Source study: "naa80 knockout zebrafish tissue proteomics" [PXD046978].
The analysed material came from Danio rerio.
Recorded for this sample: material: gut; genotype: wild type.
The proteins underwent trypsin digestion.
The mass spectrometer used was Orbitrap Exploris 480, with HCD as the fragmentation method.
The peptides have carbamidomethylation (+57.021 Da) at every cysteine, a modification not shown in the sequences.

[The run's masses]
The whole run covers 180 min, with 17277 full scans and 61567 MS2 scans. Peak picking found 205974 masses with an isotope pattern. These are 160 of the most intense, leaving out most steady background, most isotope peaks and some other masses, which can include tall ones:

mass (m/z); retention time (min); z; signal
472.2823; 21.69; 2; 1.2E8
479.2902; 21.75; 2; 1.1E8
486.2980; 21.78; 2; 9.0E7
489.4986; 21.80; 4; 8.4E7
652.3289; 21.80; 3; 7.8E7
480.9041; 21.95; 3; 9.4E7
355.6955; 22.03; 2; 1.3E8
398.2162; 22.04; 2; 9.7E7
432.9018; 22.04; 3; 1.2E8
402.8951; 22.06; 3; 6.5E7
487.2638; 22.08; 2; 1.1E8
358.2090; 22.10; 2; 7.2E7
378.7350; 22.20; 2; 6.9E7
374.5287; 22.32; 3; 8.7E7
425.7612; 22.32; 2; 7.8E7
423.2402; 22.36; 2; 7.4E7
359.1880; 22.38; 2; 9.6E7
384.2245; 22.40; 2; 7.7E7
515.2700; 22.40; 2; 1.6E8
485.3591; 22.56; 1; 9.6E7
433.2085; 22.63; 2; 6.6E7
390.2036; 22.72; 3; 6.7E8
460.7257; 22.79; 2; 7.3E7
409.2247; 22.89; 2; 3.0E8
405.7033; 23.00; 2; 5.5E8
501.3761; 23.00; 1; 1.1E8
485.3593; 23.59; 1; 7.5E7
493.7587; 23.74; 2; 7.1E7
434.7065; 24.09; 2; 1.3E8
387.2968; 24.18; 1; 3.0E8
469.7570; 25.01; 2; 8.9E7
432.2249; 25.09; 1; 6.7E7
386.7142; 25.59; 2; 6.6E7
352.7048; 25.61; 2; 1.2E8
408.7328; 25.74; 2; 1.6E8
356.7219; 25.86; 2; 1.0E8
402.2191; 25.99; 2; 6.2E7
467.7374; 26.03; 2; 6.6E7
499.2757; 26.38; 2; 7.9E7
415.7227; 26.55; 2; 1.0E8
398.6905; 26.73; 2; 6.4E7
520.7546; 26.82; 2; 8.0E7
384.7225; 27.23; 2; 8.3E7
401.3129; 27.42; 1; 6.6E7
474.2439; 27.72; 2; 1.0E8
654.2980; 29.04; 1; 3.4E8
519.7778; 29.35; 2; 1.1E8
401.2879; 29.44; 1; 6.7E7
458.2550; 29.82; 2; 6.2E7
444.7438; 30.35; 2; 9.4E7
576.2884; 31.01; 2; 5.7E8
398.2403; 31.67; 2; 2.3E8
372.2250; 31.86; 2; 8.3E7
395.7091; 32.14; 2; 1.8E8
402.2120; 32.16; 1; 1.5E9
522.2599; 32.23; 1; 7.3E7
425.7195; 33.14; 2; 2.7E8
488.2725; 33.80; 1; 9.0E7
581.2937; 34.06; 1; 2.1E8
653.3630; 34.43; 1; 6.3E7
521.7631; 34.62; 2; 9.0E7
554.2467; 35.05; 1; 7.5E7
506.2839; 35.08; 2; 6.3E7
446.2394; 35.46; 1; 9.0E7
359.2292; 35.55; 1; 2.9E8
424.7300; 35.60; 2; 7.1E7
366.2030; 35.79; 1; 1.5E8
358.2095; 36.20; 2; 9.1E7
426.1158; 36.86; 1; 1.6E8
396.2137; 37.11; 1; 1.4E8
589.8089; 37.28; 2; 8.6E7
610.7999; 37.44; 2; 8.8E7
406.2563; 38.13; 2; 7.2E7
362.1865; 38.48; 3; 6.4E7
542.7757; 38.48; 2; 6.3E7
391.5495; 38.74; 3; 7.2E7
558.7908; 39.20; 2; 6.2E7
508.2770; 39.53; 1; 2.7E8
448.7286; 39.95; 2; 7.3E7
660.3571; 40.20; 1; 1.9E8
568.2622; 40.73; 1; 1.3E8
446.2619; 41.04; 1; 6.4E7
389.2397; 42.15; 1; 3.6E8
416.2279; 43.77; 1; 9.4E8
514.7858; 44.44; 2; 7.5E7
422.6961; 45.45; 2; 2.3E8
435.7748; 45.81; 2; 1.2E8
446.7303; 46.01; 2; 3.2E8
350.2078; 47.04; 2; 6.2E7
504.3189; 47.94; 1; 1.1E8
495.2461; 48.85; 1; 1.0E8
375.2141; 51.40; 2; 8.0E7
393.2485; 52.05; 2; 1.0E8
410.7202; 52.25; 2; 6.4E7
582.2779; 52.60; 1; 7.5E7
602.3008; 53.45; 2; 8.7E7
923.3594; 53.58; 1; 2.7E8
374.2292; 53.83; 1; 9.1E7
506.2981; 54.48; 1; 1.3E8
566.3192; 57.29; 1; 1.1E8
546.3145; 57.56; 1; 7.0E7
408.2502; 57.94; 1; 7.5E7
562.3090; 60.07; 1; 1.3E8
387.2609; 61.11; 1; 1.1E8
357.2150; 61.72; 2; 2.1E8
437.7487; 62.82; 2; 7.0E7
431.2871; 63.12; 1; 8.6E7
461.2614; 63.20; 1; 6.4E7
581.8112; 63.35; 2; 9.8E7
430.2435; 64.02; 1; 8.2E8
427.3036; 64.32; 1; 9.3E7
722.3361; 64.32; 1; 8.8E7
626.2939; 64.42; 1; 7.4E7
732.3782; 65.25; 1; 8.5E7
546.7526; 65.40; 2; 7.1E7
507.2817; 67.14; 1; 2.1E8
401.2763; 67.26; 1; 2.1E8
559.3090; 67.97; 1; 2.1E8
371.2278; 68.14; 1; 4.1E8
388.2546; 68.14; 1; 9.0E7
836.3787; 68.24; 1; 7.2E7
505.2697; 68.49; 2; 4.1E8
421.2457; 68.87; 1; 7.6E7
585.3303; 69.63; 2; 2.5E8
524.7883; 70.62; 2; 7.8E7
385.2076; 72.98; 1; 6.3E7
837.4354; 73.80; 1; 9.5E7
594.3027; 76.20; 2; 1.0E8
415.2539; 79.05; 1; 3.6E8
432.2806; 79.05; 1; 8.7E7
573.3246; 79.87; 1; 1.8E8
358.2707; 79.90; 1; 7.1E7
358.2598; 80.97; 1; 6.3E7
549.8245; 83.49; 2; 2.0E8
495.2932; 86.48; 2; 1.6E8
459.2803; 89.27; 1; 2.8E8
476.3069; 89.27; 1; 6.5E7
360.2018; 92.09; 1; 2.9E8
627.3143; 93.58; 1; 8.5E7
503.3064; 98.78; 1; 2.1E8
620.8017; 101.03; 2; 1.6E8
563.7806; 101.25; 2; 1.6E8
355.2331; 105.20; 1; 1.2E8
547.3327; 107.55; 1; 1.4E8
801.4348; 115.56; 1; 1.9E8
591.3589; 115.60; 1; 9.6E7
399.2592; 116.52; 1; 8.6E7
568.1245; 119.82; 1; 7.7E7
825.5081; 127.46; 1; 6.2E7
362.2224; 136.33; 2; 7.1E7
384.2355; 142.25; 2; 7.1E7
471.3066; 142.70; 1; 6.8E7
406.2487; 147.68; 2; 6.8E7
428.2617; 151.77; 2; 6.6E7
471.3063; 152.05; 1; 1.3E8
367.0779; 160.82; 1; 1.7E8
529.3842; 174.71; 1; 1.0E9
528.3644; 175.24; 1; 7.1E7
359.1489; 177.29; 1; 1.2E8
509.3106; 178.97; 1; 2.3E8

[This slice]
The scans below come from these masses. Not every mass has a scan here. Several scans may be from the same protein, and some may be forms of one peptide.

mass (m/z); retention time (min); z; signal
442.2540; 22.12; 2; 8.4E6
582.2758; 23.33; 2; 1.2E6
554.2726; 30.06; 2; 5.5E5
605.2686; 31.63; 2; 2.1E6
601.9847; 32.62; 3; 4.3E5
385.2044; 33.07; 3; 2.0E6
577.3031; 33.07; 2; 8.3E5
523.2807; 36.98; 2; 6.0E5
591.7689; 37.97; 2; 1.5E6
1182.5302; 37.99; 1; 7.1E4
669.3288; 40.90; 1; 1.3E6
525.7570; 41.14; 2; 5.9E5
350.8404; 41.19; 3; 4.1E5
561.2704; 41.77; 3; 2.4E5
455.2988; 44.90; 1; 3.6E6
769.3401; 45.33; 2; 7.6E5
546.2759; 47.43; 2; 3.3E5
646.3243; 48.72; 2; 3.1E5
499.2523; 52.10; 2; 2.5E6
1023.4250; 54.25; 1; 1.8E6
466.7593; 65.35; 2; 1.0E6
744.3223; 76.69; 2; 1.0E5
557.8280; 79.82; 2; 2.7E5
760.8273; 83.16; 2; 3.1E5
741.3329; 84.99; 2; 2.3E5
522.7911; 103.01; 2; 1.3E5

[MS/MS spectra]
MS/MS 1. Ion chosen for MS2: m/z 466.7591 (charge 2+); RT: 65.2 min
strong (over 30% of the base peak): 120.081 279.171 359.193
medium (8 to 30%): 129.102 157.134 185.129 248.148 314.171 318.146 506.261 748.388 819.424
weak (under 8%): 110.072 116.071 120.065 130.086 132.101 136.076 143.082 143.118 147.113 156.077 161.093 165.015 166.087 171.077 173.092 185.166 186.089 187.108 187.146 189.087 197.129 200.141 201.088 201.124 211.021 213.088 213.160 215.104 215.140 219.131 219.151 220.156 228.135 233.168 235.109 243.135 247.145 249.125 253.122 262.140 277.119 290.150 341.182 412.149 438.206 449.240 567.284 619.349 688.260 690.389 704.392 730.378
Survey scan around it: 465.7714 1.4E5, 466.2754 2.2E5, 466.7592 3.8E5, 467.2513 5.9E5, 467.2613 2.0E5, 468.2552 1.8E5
Interpreted peaks: 147.113 is y1 +K, 262.140 is y2 +D, 359.193 is y3 +P, 506.261 is y4 +F, 619.349 is y5 +L, 748.388 is y6 +E, 819.424 is y7 +A, 185.129 is b2 +IA, 314.171 is b3 +E, 129.102 is y1-H2O, 130.086 is y1-NH3, 341.182 is y3-H2O, 730.378 is y6-H2O, 157.134 is a2, 173.092 is int AE-CO, 201.088 is int AE, 213.088 is int PD, 215.140 is int EL-CO, 243.135 is int EL, 120.081 is imm. F
Candidate sequences:
  IAELFPDK (99%)
Protein: Protein PRRC1 (prrc1, Q5XJA3)

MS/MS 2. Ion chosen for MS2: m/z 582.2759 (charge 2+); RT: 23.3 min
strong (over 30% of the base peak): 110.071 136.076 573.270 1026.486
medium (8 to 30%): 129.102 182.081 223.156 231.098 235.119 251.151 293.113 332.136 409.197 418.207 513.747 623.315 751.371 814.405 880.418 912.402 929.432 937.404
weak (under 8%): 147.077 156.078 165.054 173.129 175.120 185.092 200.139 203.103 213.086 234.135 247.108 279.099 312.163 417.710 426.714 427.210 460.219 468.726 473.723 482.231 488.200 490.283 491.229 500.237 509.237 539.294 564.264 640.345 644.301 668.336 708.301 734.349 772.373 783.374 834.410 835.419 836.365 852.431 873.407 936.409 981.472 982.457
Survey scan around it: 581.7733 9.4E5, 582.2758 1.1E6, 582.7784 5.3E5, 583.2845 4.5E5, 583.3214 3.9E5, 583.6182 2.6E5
Interpreted peaks: 147.077 is y1 +Q, 488.200 is y4 +PED, 644.301 is y5 +R, 814.405 is y7 +GL, 929.432 is y8 +D, 1026.486 is y9 +P, 513.747 is y9 2+, 235.119 is b2 +HP, 509.237 is b9 2+, 912.402 is y8-NH3, 332.136 is b3-H2O, 500.237 is b9-H2O 2+, 573.270 is precursor-H2O 2+, 185.092 is int PD-CO, 213.086 is int PD, 539.294 is int PDGLR, 110.071 is imm. H
Candidate sequences:
  HPDGLRPEDQ (99%)
Protein: Plasma retinol-binding protein II (rbp4, Q9PT95)

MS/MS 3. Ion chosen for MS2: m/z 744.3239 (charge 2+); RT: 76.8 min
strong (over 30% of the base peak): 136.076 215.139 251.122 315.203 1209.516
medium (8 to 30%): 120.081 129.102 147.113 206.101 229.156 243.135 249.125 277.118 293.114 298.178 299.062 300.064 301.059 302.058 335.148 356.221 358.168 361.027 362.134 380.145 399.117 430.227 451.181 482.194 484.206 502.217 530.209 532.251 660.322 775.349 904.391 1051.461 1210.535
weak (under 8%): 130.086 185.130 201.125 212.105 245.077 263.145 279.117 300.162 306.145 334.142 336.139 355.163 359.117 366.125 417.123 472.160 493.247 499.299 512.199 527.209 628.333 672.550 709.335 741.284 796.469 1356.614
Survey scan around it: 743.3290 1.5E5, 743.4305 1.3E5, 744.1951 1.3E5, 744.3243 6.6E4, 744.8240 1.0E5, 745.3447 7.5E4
Interpreted peaks: 147.113 is y1 +K, 315.203 is y3 +PA, 430.227 is y4 +D, 660.322 is y6 +TE, 775.349 is y7 +D, 904.391 is y8 +E, 1051.461 is y9 +F, 279.117 is b2 +MF, 336.139 is b3 +G, 129.102 is y1-H2O, 130.086 is y1-NH3, 201.125 is y2-NH3, 298.178 is y3-NH3, 251.122 is a2, 306.145 is int FGT, 120.081 is imm. F
Candidate sequences:
  MFGTFEDTEDPAK (99%)
Protein: Plasma retinol-binding protein II (rbp4, Q9PT95)

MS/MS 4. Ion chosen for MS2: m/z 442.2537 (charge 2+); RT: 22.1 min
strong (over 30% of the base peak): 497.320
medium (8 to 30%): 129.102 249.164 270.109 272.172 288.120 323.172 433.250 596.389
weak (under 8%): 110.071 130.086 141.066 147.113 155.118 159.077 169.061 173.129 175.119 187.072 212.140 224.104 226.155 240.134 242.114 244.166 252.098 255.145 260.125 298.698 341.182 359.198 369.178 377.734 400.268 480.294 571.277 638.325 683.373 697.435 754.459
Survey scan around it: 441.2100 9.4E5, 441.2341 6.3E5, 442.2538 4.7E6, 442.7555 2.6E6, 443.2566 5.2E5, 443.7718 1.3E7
Interpreted peaks: 175.119 is y1 +R, 272.172 is y2 +P, 400.268 is y3 +K, 497.320 is y4 +P, 249.164 is y4 2+, 596.389 is y5 +V, 298.698 is y5 2+, 697.435 is y6 +T, 754.459 is y7 +G, 377.734 is y7 2+, 187.072 is b2 +EG, 288.120 is b3 +T, 255.145 is y2-NH3, 480.294 is y4-NH3, 169.061 is b2-H2O, 270.109 is b3-H2O, 369.178 is b4-H2O, 159.077 is a2, 260.125 is a3, 433.250 is precursor-H2O 2+, 226.155 is int PK
Candidate sequences:
  EGTVPKPR (99%)
Protein: Ribosomal protein L37 (rpl37, Q6IQJ7)

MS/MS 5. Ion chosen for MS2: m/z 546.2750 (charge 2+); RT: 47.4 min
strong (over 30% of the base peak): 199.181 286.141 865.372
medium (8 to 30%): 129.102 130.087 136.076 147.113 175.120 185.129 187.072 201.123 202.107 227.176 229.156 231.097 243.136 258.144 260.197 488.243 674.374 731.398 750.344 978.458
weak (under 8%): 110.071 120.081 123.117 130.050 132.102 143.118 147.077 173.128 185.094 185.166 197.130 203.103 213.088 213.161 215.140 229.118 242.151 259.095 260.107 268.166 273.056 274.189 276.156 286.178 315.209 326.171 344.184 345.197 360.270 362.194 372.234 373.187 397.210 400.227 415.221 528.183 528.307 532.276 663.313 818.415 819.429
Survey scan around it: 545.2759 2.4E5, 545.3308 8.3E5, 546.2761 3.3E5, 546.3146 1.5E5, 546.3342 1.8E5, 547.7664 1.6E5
Interpreted peaks: 175.120 is y1 +R, 274.189 is y2 +V, 532.276 is y4 +EE, 663.313 is y5 +M, 750.344 is y6 +S, 865.372 is y7 +D, 978.458 is y8 +I, 227.176 is b2 +II, 199.181 is a2
Candidate sequences:
  IIDSMEEVR (99%)
Protein: cGMP-dependent protein kinase 1 isoform X1 (prkg3, A0AC58I722)

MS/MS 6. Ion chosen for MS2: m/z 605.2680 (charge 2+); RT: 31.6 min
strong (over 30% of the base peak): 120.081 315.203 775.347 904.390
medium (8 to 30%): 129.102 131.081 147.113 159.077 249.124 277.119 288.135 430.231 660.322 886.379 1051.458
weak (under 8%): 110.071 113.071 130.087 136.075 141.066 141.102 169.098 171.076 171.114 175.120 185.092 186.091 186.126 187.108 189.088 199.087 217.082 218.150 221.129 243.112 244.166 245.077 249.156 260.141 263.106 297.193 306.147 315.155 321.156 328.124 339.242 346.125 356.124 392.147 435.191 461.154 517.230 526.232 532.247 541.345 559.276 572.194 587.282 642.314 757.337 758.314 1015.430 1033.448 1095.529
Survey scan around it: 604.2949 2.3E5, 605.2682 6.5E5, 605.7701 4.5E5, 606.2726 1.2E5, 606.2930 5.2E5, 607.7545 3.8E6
Against scan 3, this peptide measures about 278.11 Da lighter. Recurring here: that scan's y1, y3, y4, y6, y7, y8 and y9.
Interpreted peaks: 147.113 is y1 +K, 218.150 is y2 +A, 315.203 is y3 +P, 430.231 is y4 +D, 559.276 is y5 +E, 660.322 is y6 +T, 775.347 is y7 +D, 904.390 is y8 +E, 1051.458 is y9 +F, 526.232 is y9 2+, 159.077 is b2 +GT, 306.147 is b3 +F, 435.191 is b4 +E, 129.102 is y1-H2O, 130.087 is y1-NH3, 297.193 is y3-H2O, 642.314 is y6-H2O, 757.337 is y7-H2O, 758.314 is y7-NH3, 886.379 is y8-H2O, 1033.448 is y9-H2O, 517.230 is y9-H2O 2+, 141.066 is b2-H2O, 288.135 is b3-H2O, 131.081 is a2, 141.102 is int PA-CO, 169.098 is int PA, 189.088 is int DT-CO, 217.082 is int DT, 221.129 is int TF-CO, 245.077 is int ED, 249.124 is int TF, 277.119 is int FE, 346.125 is int EDT, 392.147 is int FED, 461.154 is int DTED, 120.081 is imm. F
Candidate sequences:
  GTFEDTEDPAK (99%)
Protein: Plasma retinol-binding protein II (rbp4, Q9PT95)

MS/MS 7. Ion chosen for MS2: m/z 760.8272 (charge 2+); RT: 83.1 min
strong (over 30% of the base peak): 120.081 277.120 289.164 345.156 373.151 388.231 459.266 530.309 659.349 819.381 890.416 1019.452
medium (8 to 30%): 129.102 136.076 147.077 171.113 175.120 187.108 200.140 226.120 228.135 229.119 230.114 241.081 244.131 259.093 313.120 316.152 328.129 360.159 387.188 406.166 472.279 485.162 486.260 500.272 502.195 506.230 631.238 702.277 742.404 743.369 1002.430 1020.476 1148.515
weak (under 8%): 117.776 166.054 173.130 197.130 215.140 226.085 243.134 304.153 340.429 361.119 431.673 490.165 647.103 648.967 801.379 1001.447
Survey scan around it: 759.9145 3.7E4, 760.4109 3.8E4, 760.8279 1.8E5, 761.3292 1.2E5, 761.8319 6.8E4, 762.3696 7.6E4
Interpreted peaks: 175.120 is y1 +R, 289.164 is y2 +N, 388.231 is y3 +V, 459.266 is y4 +A, 530.309 is y5 +A, 659.349 is y6 +E, 819.381 is y7 +C, 890.416 is y8 +A, 1019.452 is y9 +E, 1148.515 is y10 +E, 226.085 is b2 +[Gln->pyro-Glu]-QN, 373.151 is b3 +F, 502.195 is b4 +E, 631.238 is b5 +E, 702.277 is b6 +A, 801.379 is y7-H2O, 1001.447 is y9-H2O, 1002.430 is y9-NH3, 345.156 is a3, 171.113 is int AV, 241.081 is int EE-H2O, 259.093 is int EE, 277.120 is int FE, 361.119 is int EAC, 406.166 is int FEE, 490.165 is int EEAC, 120.081 is imm. F
Candidate sequences:
  [Gln->pyro-Glu]-QNFEEACEAAVNR (99%)
Protein: Ferritin (fth1a, Q9DDT0)

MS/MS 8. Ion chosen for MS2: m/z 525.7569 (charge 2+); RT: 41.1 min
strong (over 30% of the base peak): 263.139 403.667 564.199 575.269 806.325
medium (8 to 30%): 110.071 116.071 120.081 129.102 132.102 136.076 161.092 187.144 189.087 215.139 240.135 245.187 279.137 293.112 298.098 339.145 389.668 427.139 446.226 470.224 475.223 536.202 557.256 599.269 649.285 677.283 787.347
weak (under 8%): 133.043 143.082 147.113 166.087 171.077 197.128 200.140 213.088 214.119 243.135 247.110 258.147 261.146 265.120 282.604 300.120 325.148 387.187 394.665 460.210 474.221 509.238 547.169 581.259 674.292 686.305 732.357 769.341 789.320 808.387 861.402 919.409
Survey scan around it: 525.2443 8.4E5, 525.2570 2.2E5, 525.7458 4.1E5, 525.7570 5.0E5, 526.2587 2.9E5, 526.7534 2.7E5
Interpreted peaks: 132.102 is y1 +L, 245.187 is y2 +I, 298.098 is b2 +CH, 427.139 is b3 +E, 564.199 is b4 +H, 282.604 is b4 2+, 677.283 is b5 +I, 339.145 is b5 2+, 806.325 is b6 +E, 403.667 is b6 2+, 919.409 is b7 +I, 460.210 is b7 2+, 394.665 is b6-H2O 2+, 133.043 is a1, 536.202 is a4, 649.285 is a5, 509.238 is int EHIE, 110.071 is imm. H
Candidate sequences:
  CHEHIEIL (98%)
Protein: Malignant T-cell-amplified sequence 1 (mcts1, Q7ZV34)

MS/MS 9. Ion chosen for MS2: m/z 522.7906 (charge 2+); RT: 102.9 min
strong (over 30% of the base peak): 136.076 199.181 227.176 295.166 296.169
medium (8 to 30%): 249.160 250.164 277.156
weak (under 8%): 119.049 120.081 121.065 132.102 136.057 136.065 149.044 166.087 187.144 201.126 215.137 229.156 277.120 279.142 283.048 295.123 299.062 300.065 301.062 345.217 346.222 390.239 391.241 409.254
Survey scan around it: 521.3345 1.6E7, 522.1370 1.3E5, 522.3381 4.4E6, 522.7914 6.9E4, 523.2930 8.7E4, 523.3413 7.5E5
Interpreted peaks: -
Candidate sequences: no confident match

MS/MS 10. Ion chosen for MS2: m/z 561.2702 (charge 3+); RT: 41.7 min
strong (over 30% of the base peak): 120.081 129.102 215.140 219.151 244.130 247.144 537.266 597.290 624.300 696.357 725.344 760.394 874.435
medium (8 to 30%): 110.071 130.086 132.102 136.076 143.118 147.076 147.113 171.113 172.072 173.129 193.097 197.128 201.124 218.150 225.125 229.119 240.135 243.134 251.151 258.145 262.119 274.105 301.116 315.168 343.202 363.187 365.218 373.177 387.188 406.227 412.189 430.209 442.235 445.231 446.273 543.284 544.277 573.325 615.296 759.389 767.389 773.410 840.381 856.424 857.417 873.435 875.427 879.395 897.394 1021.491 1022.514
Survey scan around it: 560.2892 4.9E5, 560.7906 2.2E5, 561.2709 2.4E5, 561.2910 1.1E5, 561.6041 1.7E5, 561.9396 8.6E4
Interpreted peaks: 147.113 is y1 +K, 218.150 is y2 +A, 365.218 is y3 +F, 537.266 is y5 +GD, 624.300 is y6 +S, 725.344 is y7 +T, 840.381 is y8 +D, 897.394 is y9 +G, 243.134 is b2 +EL, 615.296 is b5 +EKD, 129.102 is y1-H2O, 130.086 is y1-NH3, 201.124 is y2-NH3, 879.395 is y9-H2O, 225.125 is b2-H2O, 597.290 is b5-H2O, 696.357 is b6-H2O, 767.389 is b7-H2O, 215.140 is a2, 274.105 is int GDT, 120.081 is imm. F
Candidate sequences:
  ELEKDVAGDTSGDFAK (99%)
Protein: Annexin (anxa2a, Q804G9)

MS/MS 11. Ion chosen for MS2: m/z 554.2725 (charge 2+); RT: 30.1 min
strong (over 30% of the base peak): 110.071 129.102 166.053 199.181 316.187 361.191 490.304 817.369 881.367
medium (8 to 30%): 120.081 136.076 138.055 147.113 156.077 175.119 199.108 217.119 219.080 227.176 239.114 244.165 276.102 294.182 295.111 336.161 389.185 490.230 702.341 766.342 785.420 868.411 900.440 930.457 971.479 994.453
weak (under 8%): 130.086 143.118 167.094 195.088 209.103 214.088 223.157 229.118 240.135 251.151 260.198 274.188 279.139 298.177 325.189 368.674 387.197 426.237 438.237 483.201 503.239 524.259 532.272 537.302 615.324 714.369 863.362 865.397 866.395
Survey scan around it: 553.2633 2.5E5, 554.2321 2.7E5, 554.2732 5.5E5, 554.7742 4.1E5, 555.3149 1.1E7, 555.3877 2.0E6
Relative to scan 5, this peptide measures about 16.00 Da heavier. The peaks in common include that scan's b2, y1, y2 and y4. Moved by the same mass: scan 5's y6 to 766.342, y7 to 881.367, y8 to 994.453.
Interpreted peaks: 175.119 is y1 +R, 274.188 is y2 +V, 532.272 is y4 +EE, 766.342 is y6 +SM[Oxidation], 881.367 is y7 +D, 994.453 is y8 +I, 227.176 is b2 +II, 702.341 is y6-CH4SO, 817.369 is y7-CH4SO, 863.362 is y7-H2O, 930.457 is y8-CH4SO, 199.181 is a2
Candidate sequences:
  IIDSM[Oxidation]EEVR (99%)
Protein: cGMP-dependent protein kinase 1 isoform X1 (prkg3, A0AC58I722)

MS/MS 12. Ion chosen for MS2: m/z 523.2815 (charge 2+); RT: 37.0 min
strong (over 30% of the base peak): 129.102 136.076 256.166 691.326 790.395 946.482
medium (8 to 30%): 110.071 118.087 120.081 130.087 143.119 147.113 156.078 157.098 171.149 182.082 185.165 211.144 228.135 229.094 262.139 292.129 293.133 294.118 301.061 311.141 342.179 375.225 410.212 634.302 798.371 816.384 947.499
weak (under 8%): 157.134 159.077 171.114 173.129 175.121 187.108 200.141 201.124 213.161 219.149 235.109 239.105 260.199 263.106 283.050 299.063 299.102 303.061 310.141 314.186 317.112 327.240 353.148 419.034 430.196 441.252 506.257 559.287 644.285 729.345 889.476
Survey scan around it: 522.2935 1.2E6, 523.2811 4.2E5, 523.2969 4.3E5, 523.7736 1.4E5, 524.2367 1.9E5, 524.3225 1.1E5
Interpreted peaks: 147.113 is y1 +K, 262.139 is y2 +D, 375.225 is y3 +L, 634.302 is y6 +GSD, 691.326 is y7 +G, 790.395 is y8 +V, 889.476 is y9 +V, 946.482 is y10 +G, 157.098 is b2 +VG, 256.166 is b3 +V, 130.087 is y1-NH3, 129.102 is a2, 317.112 is int GGSD
Candidate sequences:
  VGVVGGSDLDK (99%)
Protein: Phosphomannomutase (pmm2, Q7ZTZ3)

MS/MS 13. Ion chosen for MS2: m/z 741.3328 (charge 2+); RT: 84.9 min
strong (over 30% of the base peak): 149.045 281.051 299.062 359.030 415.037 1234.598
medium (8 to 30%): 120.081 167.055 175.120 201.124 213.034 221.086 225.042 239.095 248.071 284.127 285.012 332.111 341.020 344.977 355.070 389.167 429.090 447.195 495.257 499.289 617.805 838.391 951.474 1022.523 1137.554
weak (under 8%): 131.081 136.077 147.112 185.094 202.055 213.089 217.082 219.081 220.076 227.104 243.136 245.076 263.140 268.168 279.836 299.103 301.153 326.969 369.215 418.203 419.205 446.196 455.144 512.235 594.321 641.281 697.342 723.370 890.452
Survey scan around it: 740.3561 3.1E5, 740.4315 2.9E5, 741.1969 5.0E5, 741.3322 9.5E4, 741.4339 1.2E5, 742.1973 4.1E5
Interpreted peaks: 147.112 is y1 +K, 495.257 is y4 +FNS, 594.321 is y5 +V, 723.370 is y6 +E, 838.391 is y7 +D, 951.474 is y8 +I, 1022.523 is y9 +A, 1137.554 is y10 +D, 1234.598 is y11 +P, 617.805 is y11 2+, 248.071 is b2 +SC, 220.076 is a2, 120.081 is imm. F
Candidate sequences:
  SCPDAIDEVFNSK (99%)
Protein: Tetraspanin (cd9a, E9QBC5)

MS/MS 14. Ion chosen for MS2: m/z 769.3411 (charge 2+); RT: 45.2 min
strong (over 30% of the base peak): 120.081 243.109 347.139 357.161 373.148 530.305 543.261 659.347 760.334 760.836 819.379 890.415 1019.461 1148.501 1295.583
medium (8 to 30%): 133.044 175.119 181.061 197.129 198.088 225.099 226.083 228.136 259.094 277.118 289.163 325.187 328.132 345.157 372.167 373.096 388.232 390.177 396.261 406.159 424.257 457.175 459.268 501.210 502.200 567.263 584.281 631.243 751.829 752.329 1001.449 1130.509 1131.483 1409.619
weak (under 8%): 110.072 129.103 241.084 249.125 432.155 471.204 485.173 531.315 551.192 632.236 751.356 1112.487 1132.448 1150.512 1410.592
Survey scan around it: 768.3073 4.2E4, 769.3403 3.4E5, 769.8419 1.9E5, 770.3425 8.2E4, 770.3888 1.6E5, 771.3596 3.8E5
Against scan 7, this peptide measures about 17.03 Da heavier. The peaks in common include scan 7's y3, y4, y5, y6, y7, y8, y9 and y10. Shifted by that mass: scan 7's b2 to 243.109, b3 to 390.177.
Interpreted peaks: 175.119 is y1 +R, 289.163 is y2 +N, 388.232 is y3 +V, 459.268 is y4 +A, 530.305 is y5 +A, 659.347 is y6 +E, 819.379 is y7 +C, 890.415 is y8 +A, 1019.461 is y9 +E, 1148.501 is y10 +E, 1295.583 is y11 +F, 1409.619 is y12 +N, 243.109 is b2 +QN, 390.177 is b3 +F, 1001.449 is y9-H2O, 1131.483 is y10-NH3, 225.099 is b2-H2O, 226.083 is b2-NH3, 372.167 is b3-H2O, 373.148 is b3-NH3, 501.210 is b4-H2O, 502.200 is b4-NH3, 631.243 is b5-NH3, 1132.448 is b10-H2O, 760.334 is precursor-H2O 2+, 241.084 is int EE-H2O, 249.125 is int FE-CO, 259.094 is int EE, 277.118 is int FE, 406.159 is int FEE, 432.155 is int ACEA, 120.081 is imm. F, 133.044 is imm. C(cam), 760.836 is precursor-H2O 2+ isotope
Candidate sequences:
  QNFEEACEAAVNR (99%)
Protein: Ferritin (fth1a, Q9DDT0)

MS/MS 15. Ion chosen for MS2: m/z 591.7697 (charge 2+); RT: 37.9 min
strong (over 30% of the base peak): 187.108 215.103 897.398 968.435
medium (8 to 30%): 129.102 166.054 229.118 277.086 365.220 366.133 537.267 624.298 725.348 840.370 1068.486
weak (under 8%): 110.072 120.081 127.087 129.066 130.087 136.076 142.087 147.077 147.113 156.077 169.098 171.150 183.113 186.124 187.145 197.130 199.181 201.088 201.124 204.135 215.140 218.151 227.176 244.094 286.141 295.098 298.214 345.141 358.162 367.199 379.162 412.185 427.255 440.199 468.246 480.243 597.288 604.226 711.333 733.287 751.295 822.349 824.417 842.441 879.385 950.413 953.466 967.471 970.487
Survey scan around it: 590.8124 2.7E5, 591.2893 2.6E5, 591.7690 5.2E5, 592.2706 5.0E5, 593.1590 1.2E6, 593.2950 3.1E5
Compared with scan 10, this peptide measures about 499.26 Da lighter. Shared peaks include that scan's y1, y2, y3, y5, y6, y7, y8 and y9.
Interpreted peaks: 147.113 is y1 +K, 218.151 is y2 +A, 365.220 is y3 +F, 480.243 is y4 +D, 537.267 is y5 +G, 624.298 is y6 +S, 725.348 is y7 +T, 840.370 is y8 +D, 897.398 is y9 +G, 968.435 is y10 +A, 215.103 is b2 +DV, 286.141 is b3 +A, 129.102 is y1-H2O, 130.087 is y1-NH3, 201.124 is y2-NH3, 879.385 is y9-H2O, 440.199 is y9-H2O 2+, 187.108 is a2, 129.066 is int AG, 244.094 is int AGD, 345.141 is int AGDT, 120.081 is imm. F
Candidate sequences:
  DVAGDTSGDFAK (99%)
Protein: Annexin (anxa2a, Q804G9)

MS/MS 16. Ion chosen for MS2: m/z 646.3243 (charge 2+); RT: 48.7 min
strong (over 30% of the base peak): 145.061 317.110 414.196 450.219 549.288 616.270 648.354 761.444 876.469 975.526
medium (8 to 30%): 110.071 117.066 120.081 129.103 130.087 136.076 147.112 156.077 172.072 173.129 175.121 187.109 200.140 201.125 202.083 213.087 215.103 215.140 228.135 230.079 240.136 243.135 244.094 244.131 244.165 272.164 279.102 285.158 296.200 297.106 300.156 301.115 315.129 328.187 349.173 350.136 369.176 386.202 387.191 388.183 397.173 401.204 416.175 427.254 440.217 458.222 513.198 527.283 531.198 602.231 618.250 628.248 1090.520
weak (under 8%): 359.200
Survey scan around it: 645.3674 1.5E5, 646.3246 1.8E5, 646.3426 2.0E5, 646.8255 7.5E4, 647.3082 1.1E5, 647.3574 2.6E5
Interpreted peaks: 147.112 is y1 +K, 349.173 is y3 +SD, 450.219 is y4 +T, 549.288 is y5 +V, 648.354 is y6 +V, 761.444 is y7 +I, 876.469 is y8 +D, 975.526 is y9 +V, 145.061 is b2 +SG, 202.083 is b3 +G, 317.110 is b4 +D, 416.175 is b5 +V, 531.198 is b6 +D, 129.103 is y1-H2O, 130.087 is y1-NH3, 244.131 is y2-H2O, 513.198 is b6-H2O, 117.066 is a2, 388.183 is a5, 173.129 is int VT-CO, 187.109 is int DV-CO, 201.125 is int VT, 215.103 is int DV, 230.079 is int GGD, 328.187 is int VDI, 427.254 is int VDIV
Candidate sequences:
  SGGDVDIVVTSDK (99%)
Protein: Protein PRRC1 (prrc1, Q5XJA3)

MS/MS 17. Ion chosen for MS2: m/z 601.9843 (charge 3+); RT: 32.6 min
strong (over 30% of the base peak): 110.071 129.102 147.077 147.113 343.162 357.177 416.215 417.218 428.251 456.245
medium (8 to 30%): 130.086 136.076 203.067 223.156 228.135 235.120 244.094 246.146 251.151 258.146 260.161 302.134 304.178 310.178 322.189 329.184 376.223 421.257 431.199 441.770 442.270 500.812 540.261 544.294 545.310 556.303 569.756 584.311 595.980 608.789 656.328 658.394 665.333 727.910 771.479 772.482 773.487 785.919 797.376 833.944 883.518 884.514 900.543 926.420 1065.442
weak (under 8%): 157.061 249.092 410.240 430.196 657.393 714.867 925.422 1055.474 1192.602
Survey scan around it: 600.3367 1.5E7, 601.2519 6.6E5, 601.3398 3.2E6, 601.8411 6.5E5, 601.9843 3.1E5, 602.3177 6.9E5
Interpreted peaks: 147.113 is y1 +K, 376.223 is y3 +TQ, 727.910 is y13 2+, 833.944 is y15 2+ +PD, 235.120 is b2 +HP, 608.789 is b11 2+, 665.333 is b12 2+ +I, 714.867 is b13 2+ +V, 129.102 is y1-H2O, 130.086 is y1-NH3, 258.146 is y2-NH3, 656.328 is b12-H2O 2+, 595.980 is precursor-H2O 3+, 329.184 is int VTQ, 442.270 is int IVTQ, 110.071 is imm. H
Candidate sequences:
  HPDGLRPEDQAIVTQK (90%)
Protein: Plasma retinol-binding protein II (rbp4, Q9PT95)

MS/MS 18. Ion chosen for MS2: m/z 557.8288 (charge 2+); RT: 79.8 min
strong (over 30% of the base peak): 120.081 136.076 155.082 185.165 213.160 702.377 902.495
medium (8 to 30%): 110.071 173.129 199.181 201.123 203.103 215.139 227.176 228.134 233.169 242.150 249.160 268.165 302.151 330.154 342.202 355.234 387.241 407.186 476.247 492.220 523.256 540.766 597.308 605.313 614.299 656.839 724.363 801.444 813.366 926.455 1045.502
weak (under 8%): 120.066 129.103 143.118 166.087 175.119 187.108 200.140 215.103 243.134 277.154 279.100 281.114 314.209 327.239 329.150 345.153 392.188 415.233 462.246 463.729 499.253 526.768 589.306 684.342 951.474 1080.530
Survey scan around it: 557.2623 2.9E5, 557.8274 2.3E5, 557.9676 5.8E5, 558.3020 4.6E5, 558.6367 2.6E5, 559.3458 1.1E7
Interpreted peaks: 175.119 is y1 +R, 702.377 is y6, 801.444 is y7 +V, 902.495 is y8 +T, 213.160 is b2 +LV, 314.209 is b3 +T, 185.165 is a2, 342.202 is int EVL
Candidate sequences:
  LVTVGEVLER (65%)
  none of these (35%)
Protein: Protein PRRC1 (prrc1, Q5XJA3), if the peptide is right

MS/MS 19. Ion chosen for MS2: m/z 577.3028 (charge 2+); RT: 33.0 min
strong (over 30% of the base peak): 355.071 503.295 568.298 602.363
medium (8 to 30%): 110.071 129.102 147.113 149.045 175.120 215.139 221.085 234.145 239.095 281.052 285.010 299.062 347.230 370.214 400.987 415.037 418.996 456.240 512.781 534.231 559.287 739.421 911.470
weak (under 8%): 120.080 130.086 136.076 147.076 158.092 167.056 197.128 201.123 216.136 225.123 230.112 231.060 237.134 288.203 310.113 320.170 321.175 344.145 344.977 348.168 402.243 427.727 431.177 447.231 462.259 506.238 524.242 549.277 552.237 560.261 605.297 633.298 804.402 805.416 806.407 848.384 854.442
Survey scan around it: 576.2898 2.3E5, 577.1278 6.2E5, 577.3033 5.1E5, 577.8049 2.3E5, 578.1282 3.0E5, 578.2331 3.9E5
Interpreted peaks: 175.120 is y1 +R, 288.203 is y2 +L, 402.243 is y3 +N, 503.295 is y4 +T, 602.363 is y5 +V, 739.421 is y6 +H, 370.214 is y6 2+, 854.442 is y7 +D, 427.727 is y7 2+, 911.470 is y8 +G, 456.240 is y8 2+, 512.781 is y9 2+ +L, 552.237 is b5, 158.092 is y1-NH3, 447.231 is y8-H2O 2+, 225.123 is b2-H2O, 534.231 is b5-H2O, 633.298 is b6-H2O, 848.384 is b8-H2O, 215.139 is a2, 568.298 is precursor-H2O 2+, 201.123 is int VT, 237.134 is int HV, 310.113 is int GDH, 110.071 is imm. H
Candidate sequences:
  ELGDHVTNLR (99%)
Protein: Ferritin (fth1a, Q9DDT0)

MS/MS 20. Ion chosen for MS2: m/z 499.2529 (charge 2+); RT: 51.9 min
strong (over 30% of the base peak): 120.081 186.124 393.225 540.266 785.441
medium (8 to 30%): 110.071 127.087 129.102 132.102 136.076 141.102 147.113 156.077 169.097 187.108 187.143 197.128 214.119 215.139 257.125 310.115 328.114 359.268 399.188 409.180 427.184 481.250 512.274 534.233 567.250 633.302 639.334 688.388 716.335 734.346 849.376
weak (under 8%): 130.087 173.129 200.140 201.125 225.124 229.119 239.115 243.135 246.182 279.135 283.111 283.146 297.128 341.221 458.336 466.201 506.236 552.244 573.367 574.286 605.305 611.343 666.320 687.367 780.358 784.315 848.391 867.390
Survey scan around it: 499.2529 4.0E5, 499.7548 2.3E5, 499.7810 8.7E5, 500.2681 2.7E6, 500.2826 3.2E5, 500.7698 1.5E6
Interpreted peaks: 132.102 is y1 +L, 243.135 is b2 +EL, 552.244 is b5 +GDH, 229.119 is y2-NH3, 225.124 is b2-H2O, 534.233 is b5-H2O, 633.302 is b6-H2O, 734.346 is b7-H2O, 848.391 is b8-H2O, 849.376 is b8-NH3, 215.139 is a2, 110.071 is imm. H
Candidate sequences:
  ELGDHVTNL (75%)
  none of these (25%)
Protein: Ferritin (fth1a, Q9DDT0), if the peptide is right

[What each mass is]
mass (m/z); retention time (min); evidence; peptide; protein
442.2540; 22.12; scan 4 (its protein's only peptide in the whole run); EGTVPKPR; rpl37 (rests on one peptide)
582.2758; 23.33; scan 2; HPDGLRPEDQ; rbp4
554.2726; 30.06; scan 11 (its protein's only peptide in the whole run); IIDSM[Oxidation]EEVR; prkg3 (rests on one peptide)
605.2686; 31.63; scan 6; GTFEDTEDPAK; rbp4
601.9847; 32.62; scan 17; HPDGLRPEDQAIVTQK; rbp4
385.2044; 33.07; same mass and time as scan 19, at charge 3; ELGDHVTNLR; fth1a
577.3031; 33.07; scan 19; ELGDHVTNLR; fth1a
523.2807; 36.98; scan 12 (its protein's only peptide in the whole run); VGVVGGSDLDK; pmm2 (rests on one peptide)
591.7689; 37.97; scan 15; DVAGDTSGDFAK; anxa2a
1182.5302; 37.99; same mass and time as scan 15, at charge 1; DVAGDTSGDFAK; anxa2a
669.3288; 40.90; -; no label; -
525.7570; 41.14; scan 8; CHEHIEIL; mcts1
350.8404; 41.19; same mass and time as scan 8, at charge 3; CHEHIEIL; mcts1
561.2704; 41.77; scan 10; ELEKDVAGDTSGDFAK; anxa2a
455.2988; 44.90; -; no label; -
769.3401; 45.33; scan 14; QNFEEACEAAVNR; fth1a
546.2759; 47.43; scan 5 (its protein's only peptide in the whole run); IIDSMEEVR; prkg3 (rests on one peptide)
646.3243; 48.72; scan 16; SGGDVDIVVTSDK; prrc1
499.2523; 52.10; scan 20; ELGDHVTNL (uncertain); fth1a, if the peptide is right
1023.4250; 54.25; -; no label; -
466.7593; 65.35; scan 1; IAELFPDK; prrc1
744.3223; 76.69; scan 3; MFGTFEDTEDPAK; rbp4
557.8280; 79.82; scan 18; LVTVGEVLER (uncertain); prrc1, if the peptide is right
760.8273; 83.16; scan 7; [Gln->pyro-Glu]-QNFEEACEAAVNR; fth1a
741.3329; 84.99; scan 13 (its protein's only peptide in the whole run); SCPDAIDEVFNSK; cd9a (rests on one peptide)
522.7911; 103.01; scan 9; no label; -

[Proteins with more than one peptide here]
- Scans 1 and 16: 2 peptides of Protein PRRC1 (prrc1, Q5XJA3). These scans cover residues 244-256 and 325-332 of its 435 residues. Scan 18 may belong here too.
- Scans 2, 3, 6 and 17: 4 peptides of Plasma retinol-binding protein II (rbp4, Q9PT95). These scans cover residues 88-100 and 155-170 of its 192 residues.
- Scans 7, 14 and 19: 2 peptides of Ferritin (fth1a, Q9DDT0). These scans cover residues 7-19 and 144-153 of its 177 residues. Scan 20 may belong here too.
- Scans 10 and 15: 2 peptides of Annexin (anxa2a, Q804G9). These scans cover residues 152-167 of its 337 residues.